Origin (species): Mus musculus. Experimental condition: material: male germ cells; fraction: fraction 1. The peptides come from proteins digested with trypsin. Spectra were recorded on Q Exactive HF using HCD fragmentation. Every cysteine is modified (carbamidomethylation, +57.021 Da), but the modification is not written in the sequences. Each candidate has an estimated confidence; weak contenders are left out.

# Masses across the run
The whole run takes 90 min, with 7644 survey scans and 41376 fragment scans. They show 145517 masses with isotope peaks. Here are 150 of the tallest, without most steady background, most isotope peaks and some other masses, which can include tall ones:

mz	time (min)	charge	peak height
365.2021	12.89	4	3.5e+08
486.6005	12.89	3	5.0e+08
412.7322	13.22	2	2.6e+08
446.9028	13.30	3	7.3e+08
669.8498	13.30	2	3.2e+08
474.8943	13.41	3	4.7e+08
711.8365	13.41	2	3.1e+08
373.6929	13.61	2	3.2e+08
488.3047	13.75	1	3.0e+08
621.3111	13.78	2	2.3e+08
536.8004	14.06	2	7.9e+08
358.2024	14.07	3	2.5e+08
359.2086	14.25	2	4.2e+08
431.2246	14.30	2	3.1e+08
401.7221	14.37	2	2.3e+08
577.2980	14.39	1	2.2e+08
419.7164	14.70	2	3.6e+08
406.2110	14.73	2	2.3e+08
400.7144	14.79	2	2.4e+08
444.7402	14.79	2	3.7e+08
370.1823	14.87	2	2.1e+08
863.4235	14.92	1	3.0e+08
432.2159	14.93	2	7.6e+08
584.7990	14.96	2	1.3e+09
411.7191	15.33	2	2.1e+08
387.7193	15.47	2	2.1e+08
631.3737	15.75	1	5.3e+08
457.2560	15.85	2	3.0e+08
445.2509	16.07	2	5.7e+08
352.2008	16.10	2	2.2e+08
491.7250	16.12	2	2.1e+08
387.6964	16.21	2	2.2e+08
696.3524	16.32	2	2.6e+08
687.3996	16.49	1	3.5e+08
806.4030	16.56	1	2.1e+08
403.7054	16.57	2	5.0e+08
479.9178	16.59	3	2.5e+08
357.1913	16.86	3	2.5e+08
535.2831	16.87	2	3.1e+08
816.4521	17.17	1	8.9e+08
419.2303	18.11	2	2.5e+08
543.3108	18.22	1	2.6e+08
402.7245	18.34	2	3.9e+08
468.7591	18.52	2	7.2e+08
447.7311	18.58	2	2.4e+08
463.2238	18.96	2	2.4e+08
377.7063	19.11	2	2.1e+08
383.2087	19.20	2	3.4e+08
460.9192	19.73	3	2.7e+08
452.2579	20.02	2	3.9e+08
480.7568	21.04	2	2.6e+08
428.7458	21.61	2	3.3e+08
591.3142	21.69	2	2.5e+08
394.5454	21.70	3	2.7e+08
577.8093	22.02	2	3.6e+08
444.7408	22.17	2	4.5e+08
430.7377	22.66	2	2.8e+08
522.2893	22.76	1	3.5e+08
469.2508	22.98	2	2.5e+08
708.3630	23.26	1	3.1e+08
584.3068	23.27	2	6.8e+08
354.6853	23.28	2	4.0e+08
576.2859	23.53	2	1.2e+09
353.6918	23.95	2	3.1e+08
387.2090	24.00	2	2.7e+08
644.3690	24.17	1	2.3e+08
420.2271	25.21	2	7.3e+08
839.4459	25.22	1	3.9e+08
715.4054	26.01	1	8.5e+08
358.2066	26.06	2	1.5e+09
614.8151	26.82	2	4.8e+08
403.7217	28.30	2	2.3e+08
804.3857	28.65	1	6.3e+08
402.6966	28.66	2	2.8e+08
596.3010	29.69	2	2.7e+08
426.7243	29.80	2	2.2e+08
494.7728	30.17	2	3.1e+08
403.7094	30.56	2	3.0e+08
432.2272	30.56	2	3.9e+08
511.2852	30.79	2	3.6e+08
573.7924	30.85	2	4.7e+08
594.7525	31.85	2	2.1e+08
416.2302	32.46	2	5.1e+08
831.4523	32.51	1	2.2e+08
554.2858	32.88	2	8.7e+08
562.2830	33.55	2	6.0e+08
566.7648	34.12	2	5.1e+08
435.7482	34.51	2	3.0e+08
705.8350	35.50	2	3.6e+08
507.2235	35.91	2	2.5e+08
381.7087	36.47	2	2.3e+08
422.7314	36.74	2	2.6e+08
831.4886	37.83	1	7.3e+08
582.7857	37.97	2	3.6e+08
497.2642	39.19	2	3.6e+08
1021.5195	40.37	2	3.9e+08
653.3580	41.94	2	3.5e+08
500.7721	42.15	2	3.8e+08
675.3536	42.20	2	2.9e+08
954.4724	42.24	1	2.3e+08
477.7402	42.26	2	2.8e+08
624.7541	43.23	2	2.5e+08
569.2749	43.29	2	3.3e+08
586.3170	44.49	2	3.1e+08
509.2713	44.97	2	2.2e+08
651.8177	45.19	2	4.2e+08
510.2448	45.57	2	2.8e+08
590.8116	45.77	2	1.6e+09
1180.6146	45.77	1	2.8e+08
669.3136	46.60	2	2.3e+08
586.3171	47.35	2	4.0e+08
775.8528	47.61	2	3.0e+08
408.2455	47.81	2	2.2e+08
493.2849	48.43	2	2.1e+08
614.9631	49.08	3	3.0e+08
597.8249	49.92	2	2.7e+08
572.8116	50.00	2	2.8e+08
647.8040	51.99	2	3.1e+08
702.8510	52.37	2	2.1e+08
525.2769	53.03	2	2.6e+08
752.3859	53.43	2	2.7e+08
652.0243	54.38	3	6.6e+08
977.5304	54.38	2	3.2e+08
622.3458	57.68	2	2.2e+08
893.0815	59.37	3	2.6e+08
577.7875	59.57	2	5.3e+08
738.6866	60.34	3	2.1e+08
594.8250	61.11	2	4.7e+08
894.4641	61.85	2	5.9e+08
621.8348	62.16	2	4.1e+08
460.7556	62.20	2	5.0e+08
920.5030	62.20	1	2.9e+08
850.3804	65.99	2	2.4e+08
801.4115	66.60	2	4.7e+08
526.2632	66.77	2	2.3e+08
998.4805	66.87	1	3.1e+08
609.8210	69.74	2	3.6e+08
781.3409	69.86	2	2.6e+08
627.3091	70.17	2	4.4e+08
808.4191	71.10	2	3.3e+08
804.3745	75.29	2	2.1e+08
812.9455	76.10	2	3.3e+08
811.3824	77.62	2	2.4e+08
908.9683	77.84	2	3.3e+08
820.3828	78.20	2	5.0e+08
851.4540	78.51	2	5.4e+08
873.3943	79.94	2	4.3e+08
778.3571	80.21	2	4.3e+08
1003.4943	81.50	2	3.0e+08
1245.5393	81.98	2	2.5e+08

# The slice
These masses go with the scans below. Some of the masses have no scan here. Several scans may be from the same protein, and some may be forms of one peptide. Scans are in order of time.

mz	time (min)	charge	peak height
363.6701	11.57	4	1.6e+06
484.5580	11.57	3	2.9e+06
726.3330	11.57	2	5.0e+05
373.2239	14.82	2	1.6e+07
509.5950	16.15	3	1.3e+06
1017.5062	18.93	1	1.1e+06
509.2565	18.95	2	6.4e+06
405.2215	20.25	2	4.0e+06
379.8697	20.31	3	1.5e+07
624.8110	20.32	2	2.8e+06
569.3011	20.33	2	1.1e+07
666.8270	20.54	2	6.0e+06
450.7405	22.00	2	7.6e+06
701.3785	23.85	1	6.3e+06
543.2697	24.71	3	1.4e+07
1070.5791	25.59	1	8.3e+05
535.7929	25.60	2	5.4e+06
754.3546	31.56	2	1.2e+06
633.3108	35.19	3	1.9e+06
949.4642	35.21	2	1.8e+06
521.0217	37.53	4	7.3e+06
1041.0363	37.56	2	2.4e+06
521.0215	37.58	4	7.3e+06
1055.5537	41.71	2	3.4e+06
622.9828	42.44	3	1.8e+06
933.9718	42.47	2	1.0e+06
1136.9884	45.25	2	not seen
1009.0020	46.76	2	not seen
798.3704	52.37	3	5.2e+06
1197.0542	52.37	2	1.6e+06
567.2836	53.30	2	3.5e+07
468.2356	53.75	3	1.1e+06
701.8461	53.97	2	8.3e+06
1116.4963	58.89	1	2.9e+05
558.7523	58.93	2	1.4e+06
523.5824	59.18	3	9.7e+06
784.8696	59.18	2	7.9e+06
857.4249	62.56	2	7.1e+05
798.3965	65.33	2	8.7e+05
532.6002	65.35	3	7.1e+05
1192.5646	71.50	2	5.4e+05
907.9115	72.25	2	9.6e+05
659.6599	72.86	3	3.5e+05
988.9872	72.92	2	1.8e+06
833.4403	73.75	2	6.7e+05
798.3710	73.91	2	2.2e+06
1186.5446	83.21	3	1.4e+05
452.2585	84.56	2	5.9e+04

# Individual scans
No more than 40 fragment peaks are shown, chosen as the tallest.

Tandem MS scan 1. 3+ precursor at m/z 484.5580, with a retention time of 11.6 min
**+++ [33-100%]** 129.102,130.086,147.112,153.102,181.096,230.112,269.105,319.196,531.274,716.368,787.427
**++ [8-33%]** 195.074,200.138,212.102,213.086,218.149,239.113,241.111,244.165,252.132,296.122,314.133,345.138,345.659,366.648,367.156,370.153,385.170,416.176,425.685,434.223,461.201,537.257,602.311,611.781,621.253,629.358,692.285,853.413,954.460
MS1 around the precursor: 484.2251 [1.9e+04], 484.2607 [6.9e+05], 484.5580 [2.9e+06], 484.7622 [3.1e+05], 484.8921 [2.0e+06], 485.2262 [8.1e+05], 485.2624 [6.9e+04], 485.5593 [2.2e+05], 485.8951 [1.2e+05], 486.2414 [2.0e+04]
Fragment assignments: {"147.112": "y1 +K", "218.149": "y2 +A", "319.196": "y3 +T", "434.223": "y4 +D", "531.274": "y5 +P", "602.311": "y6 +A", "853.413": "y8 +HN", "954.460": "y9 +T", "611.781": "y11^2+ +MH", "230.112": "b2 +TQ", "425.685": "b7^2+", "461.201": "b8^2+ +A", "129.102": "y1-H2O", "130.086": "y1-NH3", "200.138": "y2-H2O", "537.257": "y10-H2O^2+", "212.102": "b2-H2O", "213.086": "b2-NH3", "239.113": "int(HT)", "241.111": "int(MH-CO)", "269.105": "int(MH)", "296.122": "int(PDT-H2O)", "314.133": "int(PDT)", "370.153": "int(MHT)", "385.170": "int(APDT)"}
Putative peptide: TQMHTHNAPDTAK
Match confidence: confident
Source protein: Nucleolus and neural progenitor protein (Nepro, Q8R2U2)

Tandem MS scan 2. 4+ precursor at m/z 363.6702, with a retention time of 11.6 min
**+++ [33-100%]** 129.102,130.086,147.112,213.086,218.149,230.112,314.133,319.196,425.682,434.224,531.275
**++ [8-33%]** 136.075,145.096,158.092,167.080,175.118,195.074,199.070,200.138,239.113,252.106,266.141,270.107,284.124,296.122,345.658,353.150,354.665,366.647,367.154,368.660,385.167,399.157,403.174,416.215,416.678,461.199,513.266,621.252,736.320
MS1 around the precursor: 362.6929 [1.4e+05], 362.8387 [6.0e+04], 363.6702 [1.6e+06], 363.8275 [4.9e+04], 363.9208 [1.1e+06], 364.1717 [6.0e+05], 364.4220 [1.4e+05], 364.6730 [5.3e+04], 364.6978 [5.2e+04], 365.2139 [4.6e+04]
The same neutral mass as scan 1, in a different charge state and at about the same time. Shared peaks include that scan's b2, b7^2+, b8^2+, y1, y2, y3, y4 and y5.
Fragment assignments: {"147.112": "y1 +K", "218.149": "y2 +A", "319.196": "y3 +T", "434.224": "y4 +D", "531.275": "y5 +P", "266.141": "y5^2+", "230.112": "b2 +TQ", "736.320": "b6", "368.660": "b6^2+", "425.682": "b7^2+ +N", "284.124": "b7^3+", "461.199": "b8^2+ +A", "129.102": "y1-H2O", "130.086": "y1-NH3", "200.138": "y2-H2O", "416.215": "y4-H2O", "513.266": "y5-H2O", "213.086": "b2-NH3", "416.678": "b7-H2O^2+", "239.113": "int(HT)", "252.106": "int(HN)", "296.122": "int(PDT-H2O)", "314.133": "int(PDT)", "385.167": "int(APDT)"}
Putative peptide: TQMHTHNAPDTAK
Match confidence: confident
Source protein: Nucleolus and neural progenitor protein (Nepro, Q8R2U2)

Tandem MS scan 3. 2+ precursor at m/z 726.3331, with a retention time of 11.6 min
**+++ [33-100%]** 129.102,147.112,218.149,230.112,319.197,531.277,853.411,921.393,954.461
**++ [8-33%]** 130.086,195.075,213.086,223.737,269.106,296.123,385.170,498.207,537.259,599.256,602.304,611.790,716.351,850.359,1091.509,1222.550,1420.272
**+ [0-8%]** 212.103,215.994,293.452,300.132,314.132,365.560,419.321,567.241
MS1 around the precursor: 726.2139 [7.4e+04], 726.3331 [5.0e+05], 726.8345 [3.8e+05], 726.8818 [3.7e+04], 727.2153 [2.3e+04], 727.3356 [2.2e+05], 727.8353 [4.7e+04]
The same neutral mass as scan 2, in a different charge state and at about the same time. Shared peaks include scan 2's b2, y1, y2, y3 and y5.
Fragment assignments: {"147.112": "y1 +K", "218.149": "y2 +A", "319.197": "y3 +T", "531.277": "y5 +PD", "602.304": "y6 +A", "716.351": "y7 +N", "853.411": "y8 +H", "954.461": "y9 +T", "1091.509": "y10 +H", "1222.550": "y11 +M", "611.790": "y11^2+", "230.112": "b2 +TQ", "498.207": "b4 +MH", "599.256": "b5 +T", "850.359": "b7 +HN", "921.393": "b8 +A", "567.241": "b10^2+ +PD", "129.102": "y1-H2O", "130.086": "y1-NH3", "537.259": "y10-H2O^2+", "212.103": "b2-H2O", "213.086": "b2-NH3", "269.106": "int(MH)", "296.123": "int(PDT-H2O)", "314.132": "int(PDT)", "385.170": "int(APDT)"}
Putative peptide: TQMHTHNAPDTAK
Match confidence: confident
Source protein: Nucleolus and neural progenitor protein (Nepro, Q8R2U2)

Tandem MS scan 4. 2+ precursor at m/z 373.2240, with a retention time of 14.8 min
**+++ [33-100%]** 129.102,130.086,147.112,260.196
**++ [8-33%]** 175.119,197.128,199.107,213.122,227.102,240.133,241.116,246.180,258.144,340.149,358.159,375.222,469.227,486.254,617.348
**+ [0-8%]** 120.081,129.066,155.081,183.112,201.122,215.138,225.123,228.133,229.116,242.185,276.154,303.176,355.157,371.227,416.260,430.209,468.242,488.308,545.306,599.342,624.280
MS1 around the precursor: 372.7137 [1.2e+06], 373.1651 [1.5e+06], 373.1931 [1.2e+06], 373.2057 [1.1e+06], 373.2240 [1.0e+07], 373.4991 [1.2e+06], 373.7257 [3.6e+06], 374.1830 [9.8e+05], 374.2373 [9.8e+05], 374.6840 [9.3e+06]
Fragment assignments: {"147.112": "y1 +K", "260.196": "y2 +L", "375.222": "y3 +D", "488.308": "y4 +I", "258.144": "b3 +SGI", "371.227": "b4 +I", "486.254": "b5 +D", "599.342": "b6 +L", "129.102": "y1-H2O", "130.086": "y1-NH3", "242.185": "y2-H2O", "240.133": "b3-H2O", "468.242": "b5-H2O", "201.122": "int(ID-CO)", "229.116": "int(ID)"}
Putative peptide: SGIIDLK
Match confidence: possible

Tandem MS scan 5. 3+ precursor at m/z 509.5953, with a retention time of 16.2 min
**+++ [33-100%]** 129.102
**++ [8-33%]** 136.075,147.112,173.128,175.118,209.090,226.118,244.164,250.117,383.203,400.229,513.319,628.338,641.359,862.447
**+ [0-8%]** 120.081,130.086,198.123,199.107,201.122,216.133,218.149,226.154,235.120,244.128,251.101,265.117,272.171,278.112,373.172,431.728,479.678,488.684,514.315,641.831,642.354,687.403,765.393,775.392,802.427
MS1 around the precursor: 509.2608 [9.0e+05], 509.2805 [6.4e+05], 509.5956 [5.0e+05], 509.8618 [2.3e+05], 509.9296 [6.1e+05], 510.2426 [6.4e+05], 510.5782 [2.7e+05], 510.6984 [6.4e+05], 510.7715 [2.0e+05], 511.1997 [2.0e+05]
Fragment assignments: {"175.118": "y1 +R", "400.229": "y3 +PQ", "628.338": "y5 +DI", "765.393": "y6 +H", "383.203": "y6^2+", "862.447": "y7 +P", "431.728": "y7^2+", "641.831": "y10^2+ +EYK", "244.128": "b2 +DK", "373.172": "b3 +E", "226.118": "b2-H2O", "216.133": "a2", "136.075": "immonium Y"}
Putative peptide: DKEYKPHDIPQR with an M+1 precursor
Match confidence: confident
Source protein: Lysine-specific demethylase 5B (Kdm5b, Q80Y84)

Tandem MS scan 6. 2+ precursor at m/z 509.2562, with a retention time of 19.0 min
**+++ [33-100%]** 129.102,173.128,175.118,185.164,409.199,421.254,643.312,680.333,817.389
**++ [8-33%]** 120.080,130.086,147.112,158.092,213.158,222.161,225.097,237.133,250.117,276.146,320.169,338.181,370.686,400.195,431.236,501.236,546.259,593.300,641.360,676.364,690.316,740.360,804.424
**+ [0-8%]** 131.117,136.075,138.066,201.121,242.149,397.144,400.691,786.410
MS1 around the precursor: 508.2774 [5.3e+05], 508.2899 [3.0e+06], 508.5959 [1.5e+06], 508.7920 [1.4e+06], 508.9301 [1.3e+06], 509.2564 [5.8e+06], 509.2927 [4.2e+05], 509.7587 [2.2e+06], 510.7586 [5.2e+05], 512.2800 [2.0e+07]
Fragment assignments: {"175.118": "y1 +R", "421.254": "y3 +FV", "593.300": "y5 +GD", "680.333": "y6 +S", "817.389": "y7 +H", "409.199": "y7^2+", "201.121": "b2 +TV", "338.181": "b3 +H", "158.092": "y1-NH3", "400.195": "y7-H2O^2+", "320.169": "b3-H2O", "173.128": "a2", "225.097": "int(HS)", "237.133": "int(VH)", "397.144": "int(HSGD)", "120.080": "immonium F"}
Putative peptide: TVHSGDFVR
Match confidence: confident
Source protein: Peptidyl-prolyl cis-trans isomerase FKBP9 (Fkbp9, Q9Z247)

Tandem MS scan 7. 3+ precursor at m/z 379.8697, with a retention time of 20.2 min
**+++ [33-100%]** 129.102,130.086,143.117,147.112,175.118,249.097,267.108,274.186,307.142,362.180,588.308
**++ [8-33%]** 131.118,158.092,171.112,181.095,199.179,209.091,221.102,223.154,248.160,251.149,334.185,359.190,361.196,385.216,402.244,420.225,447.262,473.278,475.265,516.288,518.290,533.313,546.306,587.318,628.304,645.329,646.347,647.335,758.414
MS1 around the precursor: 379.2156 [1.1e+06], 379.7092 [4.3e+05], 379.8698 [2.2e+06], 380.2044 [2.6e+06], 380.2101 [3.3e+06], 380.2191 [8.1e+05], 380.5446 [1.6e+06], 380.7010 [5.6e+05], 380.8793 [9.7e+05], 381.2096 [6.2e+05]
Fragment assignments: {"175.118": "y1 +R", "274.186": "y2 +V", "402.244": "y3 +Q", "516.288": "y4 +N", "645.329": "y5 +E", "758.414": "y6 +L", "158.092": "y1-NH3", "385.216": "y3-NH3", "628.304": "y5-NH3", "362.180": "b3-H2O", "475.265": "b4-H2O"}
Putative peptide: LEHLENQVR
Match confidence: confident
Source protein: BRI3-binding protein (Bri3bp, Q8BXV2)

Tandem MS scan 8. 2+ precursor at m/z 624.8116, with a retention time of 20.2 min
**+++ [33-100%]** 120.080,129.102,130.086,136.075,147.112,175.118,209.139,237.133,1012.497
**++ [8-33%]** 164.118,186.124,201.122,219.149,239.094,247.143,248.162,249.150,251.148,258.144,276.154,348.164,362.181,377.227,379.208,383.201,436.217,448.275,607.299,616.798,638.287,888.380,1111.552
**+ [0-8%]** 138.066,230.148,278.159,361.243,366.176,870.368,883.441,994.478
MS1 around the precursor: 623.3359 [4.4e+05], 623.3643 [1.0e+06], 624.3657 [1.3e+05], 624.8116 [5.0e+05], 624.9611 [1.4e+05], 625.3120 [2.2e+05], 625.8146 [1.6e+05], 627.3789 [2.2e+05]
Fragment assignments: {"147.112": "y1 +K", "248.162": "y2 +T", "361.243": "y3 +L", "448.275": "y4 +S", "883.441": "y8", "1012.497": "y9 +E", "1111.552": "y10 +V", "237.133": "b2 +HV", "366.176": "b3 +E", "638.287": "b6 +SQG", "888.380": "b8 +YS", "129.102": "y1-H2O", "130.086": "y1-NH3", "230.148": "y2-H2O", "994.478": "y9-H2O", "348.164": "b3-H2O", "870.368": "b8-H2O", "209.139": "a2", "201.122": "int(SL)", "136.075": "immonium Y"}
Putative peptide: HVESQGYSLTK
Match confidence: confident
Source protein: Nucleolus and neural progenitor protein (Nepro, Q8R2U2)

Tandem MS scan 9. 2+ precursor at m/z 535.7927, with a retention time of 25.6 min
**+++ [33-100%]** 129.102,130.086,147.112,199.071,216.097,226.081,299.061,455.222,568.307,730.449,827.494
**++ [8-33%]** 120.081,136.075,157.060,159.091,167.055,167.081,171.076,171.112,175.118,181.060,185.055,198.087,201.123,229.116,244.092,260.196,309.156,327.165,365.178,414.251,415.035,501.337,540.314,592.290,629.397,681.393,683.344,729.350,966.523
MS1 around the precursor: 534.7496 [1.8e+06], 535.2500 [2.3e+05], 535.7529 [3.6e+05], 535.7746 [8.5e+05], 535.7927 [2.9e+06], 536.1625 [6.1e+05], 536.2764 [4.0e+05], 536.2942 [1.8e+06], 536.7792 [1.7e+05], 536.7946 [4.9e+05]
Fragment assignments: {"147.112": "y1 +K", "260.196": "y2 +I", "501.337": "y4 +QI", "629.397": "y5 +Q", "730.449": "y6 +T", "827.494": "y7 +P", "414.251": "y7^2+", "244.092": "b2 +NE", "129.102": "y1-H2O", "130.086": "y1-NH3", "226.081": "b2-H2O", "216.097": "a2", "309.156": "int(PTQ-H2O)", "327.165": "int(PTQ)", "455.222": "int(PTQQ)", "568.307": "int(PTQQI)", "681.393": "int(PTQQII)"}
Putative peptide: NEPTQQIIK
Match confidence: confident
Source protein: Mast cell protease 2 (Mcpt2, P15119)

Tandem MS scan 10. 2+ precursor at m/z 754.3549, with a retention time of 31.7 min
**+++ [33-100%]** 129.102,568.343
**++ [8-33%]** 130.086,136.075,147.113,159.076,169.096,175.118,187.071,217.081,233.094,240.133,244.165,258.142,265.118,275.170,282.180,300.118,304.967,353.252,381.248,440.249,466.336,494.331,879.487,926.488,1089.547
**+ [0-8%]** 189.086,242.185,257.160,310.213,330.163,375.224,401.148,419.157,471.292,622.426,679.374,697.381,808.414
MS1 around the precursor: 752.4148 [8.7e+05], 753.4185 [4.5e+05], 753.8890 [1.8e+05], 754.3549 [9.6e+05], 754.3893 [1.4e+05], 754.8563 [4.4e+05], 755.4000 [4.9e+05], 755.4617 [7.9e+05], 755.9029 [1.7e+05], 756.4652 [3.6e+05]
Fragment assignments: {"147.113": "y1 +K", "275.170": "y2 +Q", "471.292": "y4 +PV", "568.343": "y5 +P", "697.381": "y6 +E", "926.488": "y8 +TQ", "1089.547": "y9 +Y", "187.071": "b2 +GE", "419.157": "b4 +MT", "129.102": "y1-H2O", "130.086": "y1-NH3", "257.160": "y2-H2O", "258.142": "y2-NH3", "679.374": "y6-H2O", "808.414": "y7-NH3", "401.148": "b4-H2O", "159.076": "a2", "233.094": "int(MT)", "265.118": "int(TY)", "136.075": "immonium Y"}
Putative peptide: GEMTYTQEPPVQK
Match confidence: confident
Source protein: Oxysterol-binding protein-related protein 3 (Osbpl3, Q9DBS9)

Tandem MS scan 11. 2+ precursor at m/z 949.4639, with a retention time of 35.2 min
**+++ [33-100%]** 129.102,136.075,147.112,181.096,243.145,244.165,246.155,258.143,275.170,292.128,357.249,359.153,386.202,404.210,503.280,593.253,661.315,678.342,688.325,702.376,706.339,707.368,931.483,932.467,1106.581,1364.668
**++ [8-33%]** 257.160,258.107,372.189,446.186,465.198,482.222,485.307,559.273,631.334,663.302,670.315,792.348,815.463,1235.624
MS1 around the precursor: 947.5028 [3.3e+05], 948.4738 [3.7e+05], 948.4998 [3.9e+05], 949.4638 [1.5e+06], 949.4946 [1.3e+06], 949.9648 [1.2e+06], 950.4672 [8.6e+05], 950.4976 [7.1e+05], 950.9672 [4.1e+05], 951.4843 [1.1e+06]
Fragment assignments: {"147.112": "y1 +K", "275.170": "y2 +Q", "404.210": "y3 +E", "503.280": "y4 +V", "631.334": "y5 +Q", "702.376": "y6 +A", "815.463": "y7 +L", "1106.581": "y9 +YQ", "1235.624": "y10 +E", "1364.668": "y11 +E", "292.128": "b2 +YQ", "663.302": "b5 +NKE", "792.348": "b6 +E", "129.102": "y1-H2O", "257.160": "y2-H2O", "258.143": "y2-NH3", "386.202": "y3-H2O", "243.145": "int(NK)", "258.107": "int(EQ)", "136.075": "immonium Y"}
Putative peptide: YQNKEEYQLAQVEQK
Match confidence: confident
Source protein: Nucleolar RNA helicase 2 (Ddx21, Q9JIK5)

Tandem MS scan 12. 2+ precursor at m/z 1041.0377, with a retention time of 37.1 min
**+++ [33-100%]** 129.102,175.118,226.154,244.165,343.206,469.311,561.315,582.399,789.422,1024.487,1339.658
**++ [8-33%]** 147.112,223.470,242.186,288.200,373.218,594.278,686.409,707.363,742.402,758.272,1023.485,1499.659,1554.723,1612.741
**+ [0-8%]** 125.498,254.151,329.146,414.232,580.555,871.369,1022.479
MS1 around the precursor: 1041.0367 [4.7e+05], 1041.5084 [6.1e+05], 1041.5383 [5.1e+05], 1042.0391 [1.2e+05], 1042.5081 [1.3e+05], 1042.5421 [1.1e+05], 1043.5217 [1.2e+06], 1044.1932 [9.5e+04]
Fragment assignments: {"147.112": "y1 +K", "244.165": "y2 +P", "469.311": "y4 +PK", "582.399": "y5 +I", "1339.658": "y12", "242.186": "b2 +LK", "414.232": "b4 +N[+0.9840]G", "742.402": "b7 +LSQ", "1499.659": "b14", "1612.741": "b15 +I", "129.102": "y1-H2O", "226.154": "y2-H2O"}
Putative peptide: LKN[+0.9840]GLSQPSEEEADIPKPK
Match confidence: probable
Source protein: Nucleolar RNA helicase 2 (Ddx21, Q9JIK5)

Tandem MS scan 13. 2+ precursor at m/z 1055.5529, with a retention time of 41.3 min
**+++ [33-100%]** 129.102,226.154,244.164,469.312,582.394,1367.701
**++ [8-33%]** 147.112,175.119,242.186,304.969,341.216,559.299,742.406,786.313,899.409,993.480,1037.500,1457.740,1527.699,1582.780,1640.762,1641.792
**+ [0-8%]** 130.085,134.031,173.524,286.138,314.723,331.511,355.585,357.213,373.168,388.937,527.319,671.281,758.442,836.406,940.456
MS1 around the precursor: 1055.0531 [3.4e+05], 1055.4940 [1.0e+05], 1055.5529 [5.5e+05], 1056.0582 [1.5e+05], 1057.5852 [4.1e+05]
Fragment assignments: {"147.112": "y1 +K", "244.164": "y2 +P", "469.312": "y4 +PK", "582.394": "y5 +I", "1367.701": "y12", "1582.780": "y14 +SQ", "242.186": "b2 +LK", "357.213": "b3 +N[+0.9840]", "527.319": "b5 +GL", "742.406": "b7 +SQ", "1527.699": "b14", "129.102": "y1-H2O", "130.085": "y1-NH3", "226.154": "y2-H2O", "286.138": "int(N[+0.9840]GL)", "373.168": "int(N[+0.9840]GLS)", "671.281": "int(PSEEEV)"}
Putative peptide: LKN[+0.9840]GLSQPSEEEVDIPKPK with an M+1 precursor
Match confidence: probable
Source protein: Nucleolar RNA helicase 2 (Ddx21, Q9JIK5)

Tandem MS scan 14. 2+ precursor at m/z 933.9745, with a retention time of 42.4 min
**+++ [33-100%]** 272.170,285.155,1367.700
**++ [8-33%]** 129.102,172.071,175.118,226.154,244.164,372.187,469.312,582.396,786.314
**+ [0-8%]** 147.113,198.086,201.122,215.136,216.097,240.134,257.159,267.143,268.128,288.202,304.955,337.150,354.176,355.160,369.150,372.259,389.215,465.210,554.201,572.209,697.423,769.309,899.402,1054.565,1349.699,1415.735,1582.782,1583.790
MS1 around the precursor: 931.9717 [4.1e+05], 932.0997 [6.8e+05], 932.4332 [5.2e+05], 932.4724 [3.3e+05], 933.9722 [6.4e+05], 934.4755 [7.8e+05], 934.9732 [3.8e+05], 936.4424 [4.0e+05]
Fragment assignments: {"147.113": "y1 +K", "244.164": "y2 +P", "372.259": "y3 +K", "469.312": "y4 +P", "582.396": "y5 +I", "697.423": "y6 +D", "1054.565": "y9 +EEV", "1367.700": "y12 +PSE", "1582.782": "y14 +SQ", "172.071": "b2 +NG", "285.155": "b3 +L", "372.187": "b4 +S", "129.102": "y1-H2O", "226.154": "y2-H2O", "1349.699": "y12-H2O", "267.143": "b3-H2O", "268.128": "b3-NH3", "354.176": "b4-H2O", "355.160": "b4-NH3", "257.159": "a3", "198.086": "int(SQ-H2O)", "201.122": "int(LS)", "216.097": "int(SQ)", "1583.790": "y14 13C"}
Putative peptide: NGLSQPSEEEVDIPKPK
Match confidence: confident
Source protein: Nucleolar RNA helicase 2 (Ddx21, Q9JIK5)

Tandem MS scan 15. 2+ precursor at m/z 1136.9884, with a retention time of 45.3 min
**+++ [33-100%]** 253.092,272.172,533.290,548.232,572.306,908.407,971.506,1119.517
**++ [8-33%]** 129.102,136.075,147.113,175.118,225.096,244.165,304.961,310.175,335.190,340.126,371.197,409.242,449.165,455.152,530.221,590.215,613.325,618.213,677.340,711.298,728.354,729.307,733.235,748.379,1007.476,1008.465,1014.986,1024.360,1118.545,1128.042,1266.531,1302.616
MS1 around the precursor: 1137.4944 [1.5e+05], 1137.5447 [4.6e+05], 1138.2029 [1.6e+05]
Fragment assignments: {"147.113": "y1 +K", "335.190": "y3 +TS", "533.290": "y5 +PT", "677.340": "y7 +GS", "748.379": "y8 +A", "908.407": "y9 +C", "1007.476": "y10 +V", "253.092": "b2 +DH", "340.126": "b3 +S", "455.152": "b4 +D", "618.213": "b5 +Y", "733.235": "b6 +D", "1024.360": "b8 +YQ", "129.102": "y1-H2O", "225.096": "a2", "590.215": "a5", "136.075": "immonium Y"}
Putative peptide: DHSDYDYQLQVCAGSPTTSK with an M+1 precursor
Match confidence: confident
Source protein: Mast cell protease 2 (Mcpt2, P15119)

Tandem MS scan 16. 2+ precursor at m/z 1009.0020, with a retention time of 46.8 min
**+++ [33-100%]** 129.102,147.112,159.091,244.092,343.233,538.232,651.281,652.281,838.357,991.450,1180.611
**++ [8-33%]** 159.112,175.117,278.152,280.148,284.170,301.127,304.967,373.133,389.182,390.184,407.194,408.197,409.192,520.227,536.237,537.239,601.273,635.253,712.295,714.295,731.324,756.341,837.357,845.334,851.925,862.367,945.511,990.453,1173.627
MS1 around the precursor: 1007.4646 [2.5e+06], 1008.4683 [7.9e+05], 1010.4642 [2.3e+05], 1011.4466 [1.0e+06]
Fragment assignments: {"147.112": "y1 +K", "343.233": "y3 +PV", "945.511": "y9", "1173.627": "y11 +DI", "851.925": "y16^2+", "129.102": "y1-H2O", "159.112": "a2"}
Putative peptide: SVQN[+0.9840]GNDKDITAELSTPVK
Match confidence: unlikely
Next best: SVQNGN[+0.9840]DKDITAELSTPVK [unlikely]
Source protein: Aftiphilin (Aftph, Q80WT5), if the peptide is right

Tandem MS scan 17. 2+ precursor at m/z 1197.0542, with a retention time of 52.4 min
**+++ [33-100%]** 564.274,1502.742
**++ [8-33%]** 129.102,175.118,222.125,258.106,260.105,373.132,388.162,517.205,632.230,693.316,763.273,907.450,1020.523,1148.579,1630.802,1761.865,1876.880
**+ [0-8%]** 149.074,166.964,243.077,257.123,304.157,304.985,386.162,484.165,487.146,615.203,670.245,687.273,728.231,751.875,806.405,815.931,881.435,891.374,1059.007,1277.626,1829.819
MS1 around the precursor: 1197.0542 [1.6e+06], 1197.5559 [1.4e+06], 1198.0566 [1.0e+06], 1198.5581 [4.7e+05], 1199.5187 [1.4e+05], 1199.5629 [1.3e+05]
Fragment assignments: {"175.118": "y1 +R", "304.157": "y2 +E", "564.274": "y4 +PY", "693.316": "y5 +E", "806.405": "y6 +L", "907.450": "y7 +T", "1020.523": "y8 +L", "1148.579": "y9 +Q", "1277.626": "y10 +E", "1502.742": "y12 +PQ", "751.875": "y12^2+", "1630.802": "y13 +K", "815.931": "y13^2+", "1761.865": "y14 +M", "881.435": "y14^2+", "1876.880": "y15 +N[+0.9840]", "260.105": "b2 +MQ", "388.162": "b3 +Q", "517.205": "b4 +E", "632.230": "b5 +N[+0.9840]", "763.273": "b6 +M", "891.374": "b7 +K", "1829.819": "b15", "1059.007": "y17-NH3^2+", "243.077": "b2-NH3", "615.203": "b5-NH3", "257.123": "int(QQ)", "258.106": "int(QE)", "373.132": "int(QEN[+0.9840])", "386.162": "int(QQE)"}
Putative peptide: MQQEN[+0.9840]MKPQEQLTLEPYER
Match confidence: confident
Source protein: rRNA 2'-O-methyltransferase fibrillarin (Fbl, P35550)

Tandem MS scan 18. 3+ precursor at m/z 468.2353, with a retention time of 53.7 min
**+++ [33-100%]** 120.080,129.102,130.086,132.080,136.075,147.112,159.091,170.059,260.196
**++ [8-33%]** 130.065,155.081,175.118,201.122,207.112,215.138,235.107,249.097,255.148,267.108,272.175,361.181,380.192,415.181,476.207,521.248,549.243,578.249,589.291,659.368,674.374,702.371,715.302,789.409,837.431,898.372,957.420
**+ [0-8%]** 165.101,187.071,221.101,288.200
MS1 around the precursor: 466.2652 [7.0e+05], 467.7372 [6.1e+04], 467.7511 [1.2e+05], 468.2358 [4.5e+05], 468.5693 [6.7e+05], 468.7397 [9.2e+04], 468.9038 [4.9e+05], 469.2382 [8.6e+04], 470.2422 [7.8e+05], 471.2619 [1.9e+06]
Fragment assignments: {"147.112": "y1 +K", "260.196": "y2 +I", "674.374": "y6", "837.431": "y7 +Y", "129.102": "y1-H2O", "130.086": "y1-NH3", "272.175": "a2", "380.192": "int(IEH)", "415.181": "int(GEID)", "136.075": "immonium Y", "159.091": "immonium W"}
Putative peptide: WIEHYGEIDIK
Match confidence: probable
Source protein: Oxysterol-binding protein-related protein 3 (Osbpl3, Q9DBS9)
Likely interfering peptide: FSILDADR (2+, m/z 468.74): y1 175.118, b2 235.107, y3 361.181, y4 476.207, y5 589.291, y7 789.409

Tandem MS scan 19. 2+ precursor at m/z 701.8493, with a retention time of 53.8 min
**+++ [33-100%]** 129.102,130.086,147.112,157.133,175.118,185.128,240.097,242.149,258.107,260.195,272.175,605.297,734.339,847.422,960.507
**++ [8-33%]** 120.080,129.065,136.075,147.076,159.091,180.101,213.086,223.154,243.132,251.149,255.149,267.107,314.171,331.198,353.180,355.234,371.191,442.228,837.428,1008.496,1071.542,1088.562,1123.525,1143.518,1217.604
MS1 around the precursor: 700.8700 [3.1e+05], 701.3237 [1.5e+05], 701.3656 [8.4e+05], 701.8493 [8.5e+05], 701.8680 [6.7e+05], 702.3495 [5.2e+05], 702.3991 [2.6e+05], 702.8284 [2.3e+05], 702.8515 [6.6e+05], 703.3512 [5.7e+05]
The same neutral mass as scan 18, at another charge and at about the same time. The peaks in common include scan 18's y1, y2 and y7.
Fragment assignments: {"147.112": "y1 +K", "260.195": "y2 +I", "837.428": "y7", "1143.518": "b9", "129.102": "y1-H2O", "130.086": "y1-NH3", "272.175": "a2", "136.075": "immonium Y", "159.091": "immonium W"}
Putative peptide: WIEHYGEIDIK
Match confidence: probable
Source protein: Oxysterol-binding protein-related protein 3 (Osbpl3, Q9DBS9)
Likely interfering peptide: ALEQLLENNTTR (2+, m/z 701.37): y1 175.118, b2 185.128, b3 314.171, b4 442.228, y5 605.297, y6 734.339, y7 847.422, y8 960.507, y9 1088.562, y10 1217.604

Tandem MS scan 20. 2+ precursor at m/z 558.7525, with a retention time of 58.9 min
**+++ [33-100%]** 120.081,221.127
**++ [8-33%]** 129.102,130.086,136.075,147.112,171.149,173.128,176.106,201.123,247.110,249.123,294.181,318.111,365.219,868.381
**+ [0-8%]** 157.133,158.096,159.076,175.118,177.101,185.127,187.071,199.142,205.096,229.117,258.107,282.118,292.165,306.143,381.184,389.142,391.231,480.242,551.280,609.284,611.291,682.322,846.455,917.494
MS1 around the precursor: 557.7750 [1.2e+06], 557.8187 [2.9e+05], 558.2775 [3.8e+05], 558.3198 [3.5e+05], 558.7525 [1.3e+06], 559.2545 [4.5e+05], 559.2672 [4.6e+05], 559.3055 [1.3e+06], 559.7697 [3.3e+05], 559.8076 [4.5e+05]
Fragment assignments: {"147.112": "y1 +K", "294.181": "y2 +F", "365.219": "y3 +A", "480.242": "y4 +D", "551.280": "y5 +A", "682.322": "y6 +M", "868.381": "y8 +GE", "249.123": "b2 +TF", "306.143": "b3 +G", "129.102": "y1-H2O", "130.086": "y1-NH3", "221.127": "a2", "159.076": "int(GE-CO)", "177.101": "int(FG-CO)", "187.071": "int(GE)", "205.096": "int(FG)", "258.107": "int(ADA)", "318.111": "int(GEM)", "120.081": "immonium F"}
Putative peptide: TFGEMADAFK
Match confidence: confident
Source protein: Lysine-specific demethylase 5B (Kdm5b, Q80Y84)

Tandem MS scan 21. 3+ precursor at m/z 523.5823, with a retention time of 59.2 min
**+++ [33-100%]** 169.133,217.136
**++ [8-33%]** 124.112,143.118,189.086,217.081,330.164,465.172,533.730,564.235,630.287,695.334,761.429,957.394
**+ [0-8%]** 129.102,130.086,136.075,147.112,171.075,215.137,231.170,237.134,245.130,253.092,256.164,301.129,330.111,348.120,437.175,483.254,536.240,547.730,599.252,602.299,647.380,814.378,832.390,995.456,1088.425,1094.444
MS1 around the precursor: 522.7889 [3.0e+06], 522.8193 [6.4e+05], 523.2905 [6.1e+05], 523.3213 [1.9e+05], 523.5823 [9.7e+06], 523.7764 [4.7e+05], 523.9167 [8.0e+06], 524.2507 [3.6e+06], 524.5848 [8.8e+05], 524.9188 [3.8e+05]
Fragment assignments: {"231.170": "y2 +VL", "483.254": "y4 +DH", "695.334": "y6 +PD", "832.390": "y7 +H", "995.456": "y8 +Y", "245.130": "b2 +LM", "814.378": "y7-H2O", "217.136": "a2", "330.111": "int(MSE-H2O)", "330.164": "int(SEL)", "348.120": "int(MSE)", "465.172": "int(HPDD)", "564.235": "int(PDDHV)", "136.075": "immonium Y"}
Putative peptide: LMSELYHPDDHVL
Match confidence: confident
Source protein: Translation initiation factor eIF2B subunit beta (Eif2b2, Q99LD9)

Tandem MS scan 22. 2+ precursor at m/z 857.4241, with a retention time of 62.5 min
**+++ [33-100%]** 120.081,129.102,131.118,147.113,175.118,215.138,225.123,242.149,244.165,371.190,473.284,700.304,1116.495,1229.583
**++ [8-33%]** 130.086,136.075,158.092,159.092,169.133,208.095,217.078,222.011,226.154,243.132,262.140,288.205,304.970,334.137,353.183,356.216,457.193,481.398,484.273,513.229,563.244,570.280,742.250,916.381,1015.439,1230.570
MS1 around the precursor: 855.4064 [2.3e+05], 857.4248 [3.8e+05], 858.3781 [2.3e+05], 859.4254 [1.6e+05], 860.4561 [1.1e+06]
Fragment assignments: {"147.113": "y1 +K", "262.140": "y2 +D", "563.244": "y4 +WD", "700.304": "y5 +H", "916.381": "y7 +SE", "1015.439": "y8 +V", "1116.495": "y9 +T", "1229.583": "y10 +L", "242.149": "b2 +LQ", "371.190": "b3 +E", "484.273": "b4 +L", "129.102": "y1-H2O", "130.086": "y1-NH3", "225.123": "b2-NH3", "353.183": "b3-H2O", "215.138": "int(LT)", "243.132": "int(EL)", "356.216": "int(ELL)", "159.092": "immonium W"}
Putative peptide: LQELLTVSEHWDDK with an M+1 precursor
Match confidence: confident
Source protein: Lysine-specific demethylase 5B (Kdm5b, Q80Y84)

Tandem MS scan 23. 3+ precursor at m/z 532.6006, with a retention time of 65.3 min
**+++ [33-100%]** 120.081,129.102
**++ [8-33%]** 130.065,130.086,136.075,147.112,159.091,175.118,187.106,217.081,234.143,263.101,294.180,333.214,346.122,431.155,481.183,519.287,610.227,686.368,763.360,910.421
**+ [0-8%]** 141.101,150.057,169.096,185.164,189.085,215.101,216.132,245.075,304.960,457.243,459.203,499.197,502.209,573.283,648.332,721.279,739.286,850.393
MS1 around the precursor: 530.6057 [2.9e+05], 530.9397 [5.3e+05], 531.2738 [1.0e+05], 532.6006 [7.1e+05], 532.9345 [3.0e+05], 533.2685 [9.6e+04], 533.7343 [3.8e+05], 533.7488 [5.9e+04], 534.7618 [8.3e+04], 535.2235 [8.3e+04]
Fragment assignments: {"147.112": "y1 +K", "234.143": "y2 +S", "333.214": "y3 +V", "519.287": "y4 +W", "648.332": "y5 +E", "763.360": "y6 +D", "910.421": "y7 +F", "573.283": "b5", "686.368": "b6 +L", "129.102": "y1-H2O", "130.086": "y1-NH3", "216.132": "y2-H2O", "169.096": "int(VS-H2O)", "187.106": "int(VS)", "189.085": "int(SE-CO)", "217.081": "int(SE)", "245.075": "int(DE)", "263.101": "int(FD)", "346.122": "int(SEE)", "431.155": "int(DEW)", "459.203": "int(SEEL)", "120.081": "immonium F", "159.091": "immonium W"}
Putative peptide: VKSEELFDEWVSK
Match confidence: confident
Source protein: Oxysterol-binding protein-related protein 3 (Osbpl3, Q9DBS9)

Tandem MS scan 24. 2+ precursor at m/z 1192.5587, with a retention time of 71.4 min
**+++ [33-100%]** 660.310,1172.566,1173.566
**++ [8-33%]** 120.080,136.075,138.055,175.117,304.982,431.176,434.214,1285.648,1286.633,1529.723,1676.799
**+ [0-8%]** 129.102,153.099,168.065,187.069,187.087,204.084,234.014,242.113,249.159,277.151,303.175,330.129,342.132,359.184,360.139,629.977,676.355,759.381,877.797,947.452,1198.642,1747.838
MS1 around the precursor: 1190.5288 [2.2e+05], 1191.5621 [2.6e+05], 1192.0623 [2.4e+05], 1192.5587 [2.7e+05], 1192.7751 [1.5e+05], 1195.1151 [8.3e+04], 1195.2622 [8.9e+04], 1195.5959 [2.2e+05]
Fragment assignments: nothing assigned
Putative peptide: no reliable match

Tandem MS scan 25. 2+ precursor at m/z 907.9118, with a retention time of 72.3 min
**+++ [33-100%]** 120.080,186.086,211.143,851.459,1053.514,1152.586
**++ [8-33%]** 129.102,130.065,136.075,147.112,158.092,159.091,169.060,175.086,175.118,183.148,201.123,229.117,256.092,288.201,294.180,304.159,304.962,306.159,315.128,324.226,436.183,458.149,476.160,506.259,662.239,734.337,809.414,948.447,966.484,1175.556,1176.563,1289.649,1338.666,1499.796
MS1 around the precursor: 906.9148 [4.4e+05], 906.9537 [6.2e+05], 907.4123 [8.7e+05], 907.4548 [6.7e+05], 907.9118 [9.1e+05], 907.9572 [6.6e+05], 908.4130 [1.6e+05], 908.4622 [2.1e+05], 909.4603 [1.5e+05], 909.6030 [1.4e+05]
Fragment assignments: {"175.118": "y1 +R", "288.201": "y2 +L", "851.459": "y7", "966.484": "y8 +N[+0.9840]", "1053.514": "y9 +S", "1152.586": "y10 +V", "1338.666": "y11 +W", "476.160": "b5", "662.239": "b6 +W", "158.092": "y1-NH3", "458.149": "b5-H2O", "136.075": "immonium Y", "159.091": "immonium W"}
Putative peptide: SSDDAWVSN[+0.9840]GTYLELR with an M+1 precursor
Match confidence: likely
Source protein: Oxysterol-binding protein-related protein 3 (Osbpl3, Q9DBS9), if the peptide is right

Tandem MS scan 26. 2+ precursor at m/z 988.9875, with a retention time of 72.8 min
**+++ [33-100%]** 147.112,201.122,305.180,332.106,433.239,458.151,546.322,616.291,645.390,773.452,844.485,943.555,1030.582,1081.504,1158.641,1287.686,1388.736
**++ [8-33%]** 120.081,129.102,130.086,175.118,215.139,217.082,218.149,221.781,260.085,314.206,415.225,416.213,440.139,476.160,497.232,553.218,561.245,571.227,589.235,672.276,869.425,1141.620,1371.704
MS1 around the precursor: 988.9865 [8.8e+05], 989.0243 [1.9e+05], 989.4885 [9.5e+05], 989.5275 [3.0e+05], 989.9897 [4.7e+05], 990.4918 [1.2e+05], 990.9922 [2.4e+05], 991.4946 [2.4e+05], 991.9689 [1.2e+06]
Fragment assignments: {"147.112": "y1 +K", "218.149": "y2 +A", "305.180": "y3 +S", "433.239": "y4 +Q", "546.322": "y5 +L", "645.390": "y6 +V", "773.452": "y7 +Q", "844.485": "y8 +A", "943.555": "y9 +V", "1030.582": "y10 +S", "1158.641": "y11 +Q", "1287.686": "y12 +E", "1388.736": "y13 +T", "217.082": "b2 +TD", "332.106": "b3 +D", "476.160": "b5 +SG", "129.102": "y1-H2O", "130.086": "y1-NH3", "201.122": "y2-NH3", "415.225": "y4-H2O", "416.213": "y4-NH3", "1141.620": "y11-NH3", "1371.704": "y13-NH3", "458.151": "b5-H2O", "571.227": "b6-H2O", "672.276": "b7-H2O", "215.139": "int(LT)", "260.085": "int(DSG)"}
Putative peptide: TDDSGLTEQSVAQVLQSAK
Match confidence: confident
Source protein: Coatomer subunit zeta-2 (Copz2, Q9JHH9)

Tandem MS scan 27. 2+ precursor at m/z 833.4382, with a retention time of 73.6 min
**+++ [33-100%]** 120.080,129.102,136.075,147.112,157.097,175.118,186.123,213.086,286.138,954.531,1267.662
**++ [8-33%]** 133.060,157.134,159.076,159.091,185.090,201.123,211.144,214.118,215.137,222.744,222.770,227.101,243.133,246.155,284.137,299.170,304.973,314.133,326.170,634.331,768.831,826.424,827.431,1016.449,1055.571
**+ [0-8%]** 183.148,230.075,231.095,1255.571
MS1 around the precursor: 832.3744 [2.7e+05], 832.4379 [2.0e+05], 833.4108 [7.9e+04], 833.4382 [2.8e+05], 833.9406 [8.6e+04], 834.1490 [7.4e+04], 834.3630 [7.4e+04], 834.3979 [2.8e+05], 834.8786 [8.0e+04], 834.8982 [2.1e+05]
Fragment assignments: {"175.118": "y1 +R", "246.155": "y2 +A", "954.531": "y9", "1055.571": "y10 +T", "1267.662": "y12 +PD", "634.331": "y12^2+", "157.097": "b2 +GV", "286.138": "b3 +E", "129.102": "a2", "183.148": "int(LP-CO)", "185.090": "int(PD-CO)", "211.144": "int(LP)", "213.086": "int(PD)", "215.137": "int(EL-CO)", "243.133": "int(EL)", "299.170": "int(QGL)", "314.133": "int(PDT)", "326.170": "int(LPD)"}
Putative peptide: GVELPDTPQGLIAEAR
Match confidence: probable
Source protein: Endoglin (Eng, Q63961)

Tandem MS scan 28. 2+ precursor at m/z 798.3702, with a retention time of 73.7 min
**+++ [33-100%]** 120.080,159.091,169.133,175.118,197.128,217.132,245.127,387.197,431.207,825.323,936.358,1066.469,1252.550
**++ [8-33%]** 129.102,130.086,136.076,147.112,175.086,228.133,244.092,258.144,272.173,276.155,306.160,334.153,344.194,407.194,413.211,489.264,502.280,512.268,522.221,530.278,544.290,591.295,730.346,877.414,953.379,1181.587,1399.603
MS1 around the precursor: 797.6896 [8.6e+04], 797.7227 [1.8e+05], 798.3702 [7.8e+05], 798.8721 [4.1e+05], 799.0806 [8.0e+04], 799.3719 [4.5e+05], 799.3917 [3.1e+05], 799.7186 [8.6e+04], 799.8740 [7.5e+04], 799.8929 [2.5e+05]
Fragment assignments: {"147.112": "y1 +K", "276.155": "y2 +E", "407.194": "y3 +M", "522.221": "y4 +D", "825.323": "y7 +SSE", "953.379": "y8 +Q", "1066.469": "y9 +L", "1252.550": "y10 +W", "1399.603": "y11 +F", "197.128": "b2 +VP", "344.194": "b3 +F", "530.278": "b4 +W", "129.102": "y1-H2O", "130.086": "y1-NH3", "258.144": "y2-H2O", "936.358": "y8-NH3", "512.268": "b4-H2O", "169.133": "a2", "502.280": "a4", "217.132": "int(PF-CO)", "245.127": "int(PF)", "306.160": "int(FW-CO)", "334.153": "int(FW)", "431.207": "int(PFW)", "544.290": "int(PFWL)", "120.080": "immonium F", "159.091": "immonium W"}
Putative peptide: VPFWLQSSEDMEK
Match confidence: confident
Source protein: Oxysterol-binding protein-related protein 3 (Osbpl3, Q9DBS9)

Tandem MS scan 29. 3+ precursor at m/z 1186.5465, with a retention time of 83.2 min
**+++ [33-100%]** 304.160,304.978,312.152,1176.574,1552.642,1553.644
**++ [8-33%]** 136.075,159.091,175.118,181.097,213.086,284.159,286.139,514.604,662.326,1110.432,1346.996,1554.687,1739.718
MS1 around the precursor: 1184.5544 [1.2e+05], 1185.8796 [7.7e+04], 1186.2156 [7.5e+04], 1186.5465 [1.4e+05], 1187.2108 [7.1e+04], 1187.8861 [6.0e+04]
Fragment assignments: {"175.118": "y1 +R", "304.160": "y2 +E", "1110.432": "y10", "1552.642": "y14", "662.326": "b7", "1176.574": "b12", "286.139": "int(VGE)", "312.152": "int(VPD)", "1553.644": "y14 13C"}
Putative peptide: SPASTFALSSQVPDVMVVGEPTLMGGEFGDEDER with an M+3 precursor
Match confidence: possible
Source protein: LIM domain-binding protein 1 (Ldb1, P70662), if the peptide is right

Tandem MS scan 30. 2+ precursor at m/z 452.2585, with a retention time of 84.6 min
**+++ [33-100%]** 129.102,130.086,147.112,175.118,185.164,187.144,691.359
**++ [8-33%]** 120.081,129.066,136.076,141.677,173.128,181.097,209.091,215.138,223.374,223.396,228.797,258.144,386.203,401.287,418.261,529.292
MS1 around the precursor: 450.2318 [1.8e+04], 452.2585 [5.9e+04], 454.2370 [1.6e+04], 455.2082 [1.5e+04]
Fragment assignments: nothing assigned
Putative peptide: unknown

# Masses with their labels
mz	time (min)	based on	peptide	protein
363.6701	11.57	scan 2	TQMHTHNAPDTAK	Nepro
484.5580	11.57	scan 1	TQMHTHNAPDTAK	Nepro
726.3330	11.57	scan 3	TQMHTHNAPDTAK	Nepro
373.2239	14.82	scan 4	SGIIDLK (uncertain)	-
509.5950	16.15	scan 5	DKEYKPHDIPQR with an M+1 precursor	Kdm5b
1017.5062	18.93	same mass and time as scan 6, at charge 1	TVHSGDFVR	Fkbp9
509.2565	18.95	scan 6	TVHSGDFVR	Fkbp9
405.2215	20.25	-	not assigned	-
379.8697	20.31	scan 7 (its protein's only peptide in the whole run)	LEHLENQVR	Bri3bp (rests on one peptide)
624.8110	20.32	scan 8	HVESQGYSLTK	Nepro
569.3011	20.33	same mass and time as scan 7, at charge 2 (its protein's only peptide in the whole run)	LEHLENQVR	Bri3bp (rests on one peptide)
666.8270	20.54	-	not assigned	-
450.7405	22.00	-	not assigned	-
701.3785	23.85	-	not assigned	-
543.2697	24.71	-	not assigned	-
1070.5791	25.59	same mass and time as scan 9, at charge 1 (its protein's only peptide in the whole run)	NEPTQQIIK	Mcpt2 (rests on one peptide)
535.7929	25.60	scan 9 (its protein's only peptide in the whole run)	NEPTQQIIK	Mcpt2 (rests on one peptide)
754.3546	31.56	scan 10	GEMTYTQEPPVQK	Osbpl3
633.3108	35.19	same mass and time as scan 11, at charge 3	YQNKEEYQLAQVEQK	Ddx21
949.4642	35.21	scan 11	YQNKEEYQLAQVEQK	Ddx21
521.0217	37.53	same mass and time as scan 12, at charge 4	LKN[+0.9840]GLSQPSEEEADIPKPK	Ddx21
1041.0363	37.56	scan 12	LKN[+0.9840]GLSQPSEEEADIPKPK	Ddx21
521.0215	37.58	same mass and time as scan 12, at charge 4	LKN[+0.9840]GLSQPSEEEADIPKPK	Ddx21
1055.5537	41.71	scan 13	LKN[+0.9840]GLSQPSEEEVDIPKPK with an M+1 precursor	Ddx21
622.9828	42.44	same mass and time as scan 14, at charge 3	NGLSQPSEEEVDIPKPK	Ddx21
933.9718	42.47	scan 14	NGLSQPSEEEVDIPKPK	Ddx21
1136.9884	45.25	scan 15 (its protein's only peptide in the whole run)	DHSDYDYQLQVCAGSPTTSK with an M+1 precursor	Mcpt2 (rests on one peptide)
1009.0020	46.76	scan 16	SVQN[+0.9840]GNDKDITAELSTPVK (only a guess)	Aftph, if the peptide is right
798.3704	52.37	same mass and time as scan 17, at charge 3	MQQEN[+0.9840]MKPQEQLTLEPYER	Fbl
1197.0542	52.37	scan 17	MQQEN[+0.9840]MKPQEQLTLEPYER	Fbl
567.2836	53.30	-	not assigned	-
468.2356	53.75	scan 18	WIEHYGEIDIK	Osbpl3
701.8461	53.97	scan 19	WIEHYGEIDIK	Osbpl3
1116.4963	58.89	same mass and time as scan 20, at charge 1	TFGEMADAFK	Kdm5b
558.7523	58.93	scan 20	TFGEMADAFK	Kdm5b
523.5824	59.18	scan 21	LMSELYHPDDHVL	Eif2b2
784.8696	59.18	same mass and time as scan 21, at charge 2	LMSELYHPDDHVL	Eif2b2
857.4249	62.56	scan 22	LQELLTVSEHWDDK with an M+1 precursor	Kdm5b
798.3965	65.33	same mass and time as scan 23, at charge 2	VKSEELFDEWVSK	Osbpl3
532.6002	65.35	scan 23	VKSEELFDEWVSK	Osbpl3
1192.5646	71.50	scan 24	not assigned	-
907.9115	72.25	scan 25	SSDDAWVSN[+0.9840]GTYLELR with an M+1 precursor (uncertain)	Osbpl3, if the peptide is right
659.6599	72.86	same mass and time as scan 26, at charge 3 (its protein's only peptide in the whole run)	TDDSGLTEQSVAQVLQSAK	Copz2 (rests on one peptide)
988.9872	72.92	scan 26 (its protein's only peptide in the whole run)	TDDSGLTEQSVAQVLQSAK	Copz2 (rests on one peptide)
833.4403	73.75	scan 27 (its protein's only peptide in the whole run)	GVELPDTPQGLIAEAR	Eng (rests on one peptide)
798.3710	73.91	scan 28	VPFWLQSSEDMEK	Osbpl3
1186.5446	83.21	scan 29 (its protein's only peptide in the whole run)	SPASTFALSSQVPDVMVVGEPTLMGGEFGDEDER with an M+3 precursor (uncertain)	Ldb1, if the peptide is right (rests on one peptide)
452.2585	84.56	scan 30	not assigned	-

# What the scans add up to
- Scans 1, 2, 3 and 8: 2 peptides of Nucleolus and neural progenitor protein (Nepro, Q8R2U2). These scans cover residues 405-415 and 538-550 of its 564 residues.
- Scans 5, 20 and 22: 3 peptides of Lysine-specific demethylase 5B (Kdm5b, Q80Y84). These scans cover residues 205-216, 381-390 and 961-974 of its 1544 residues.
- Scans 9 and 15: 2 peptides of Mast cell protease 2 (Mcpt2, P15119). These scans cover residues 83-91 and 176-195 of its 244 residues.
- Scans 10, 18, 19, 23 and 28: 4 peptides of Oxysterol-binding protein-related protein 3 (Osbpl3, Q9DBS9). These scans cover residues 42-54, 127-139, 208-220 and 667-677 of its 855 residues. Scan 25 may belong here too.
- Scans 11, 12, 13 and 14: 4 peptides of Nucleolar RNA helicase 2 (Ddx21, Q9JIK5). These scans cover residues 147-165, 184-202 and 613-627 of its 851 residues.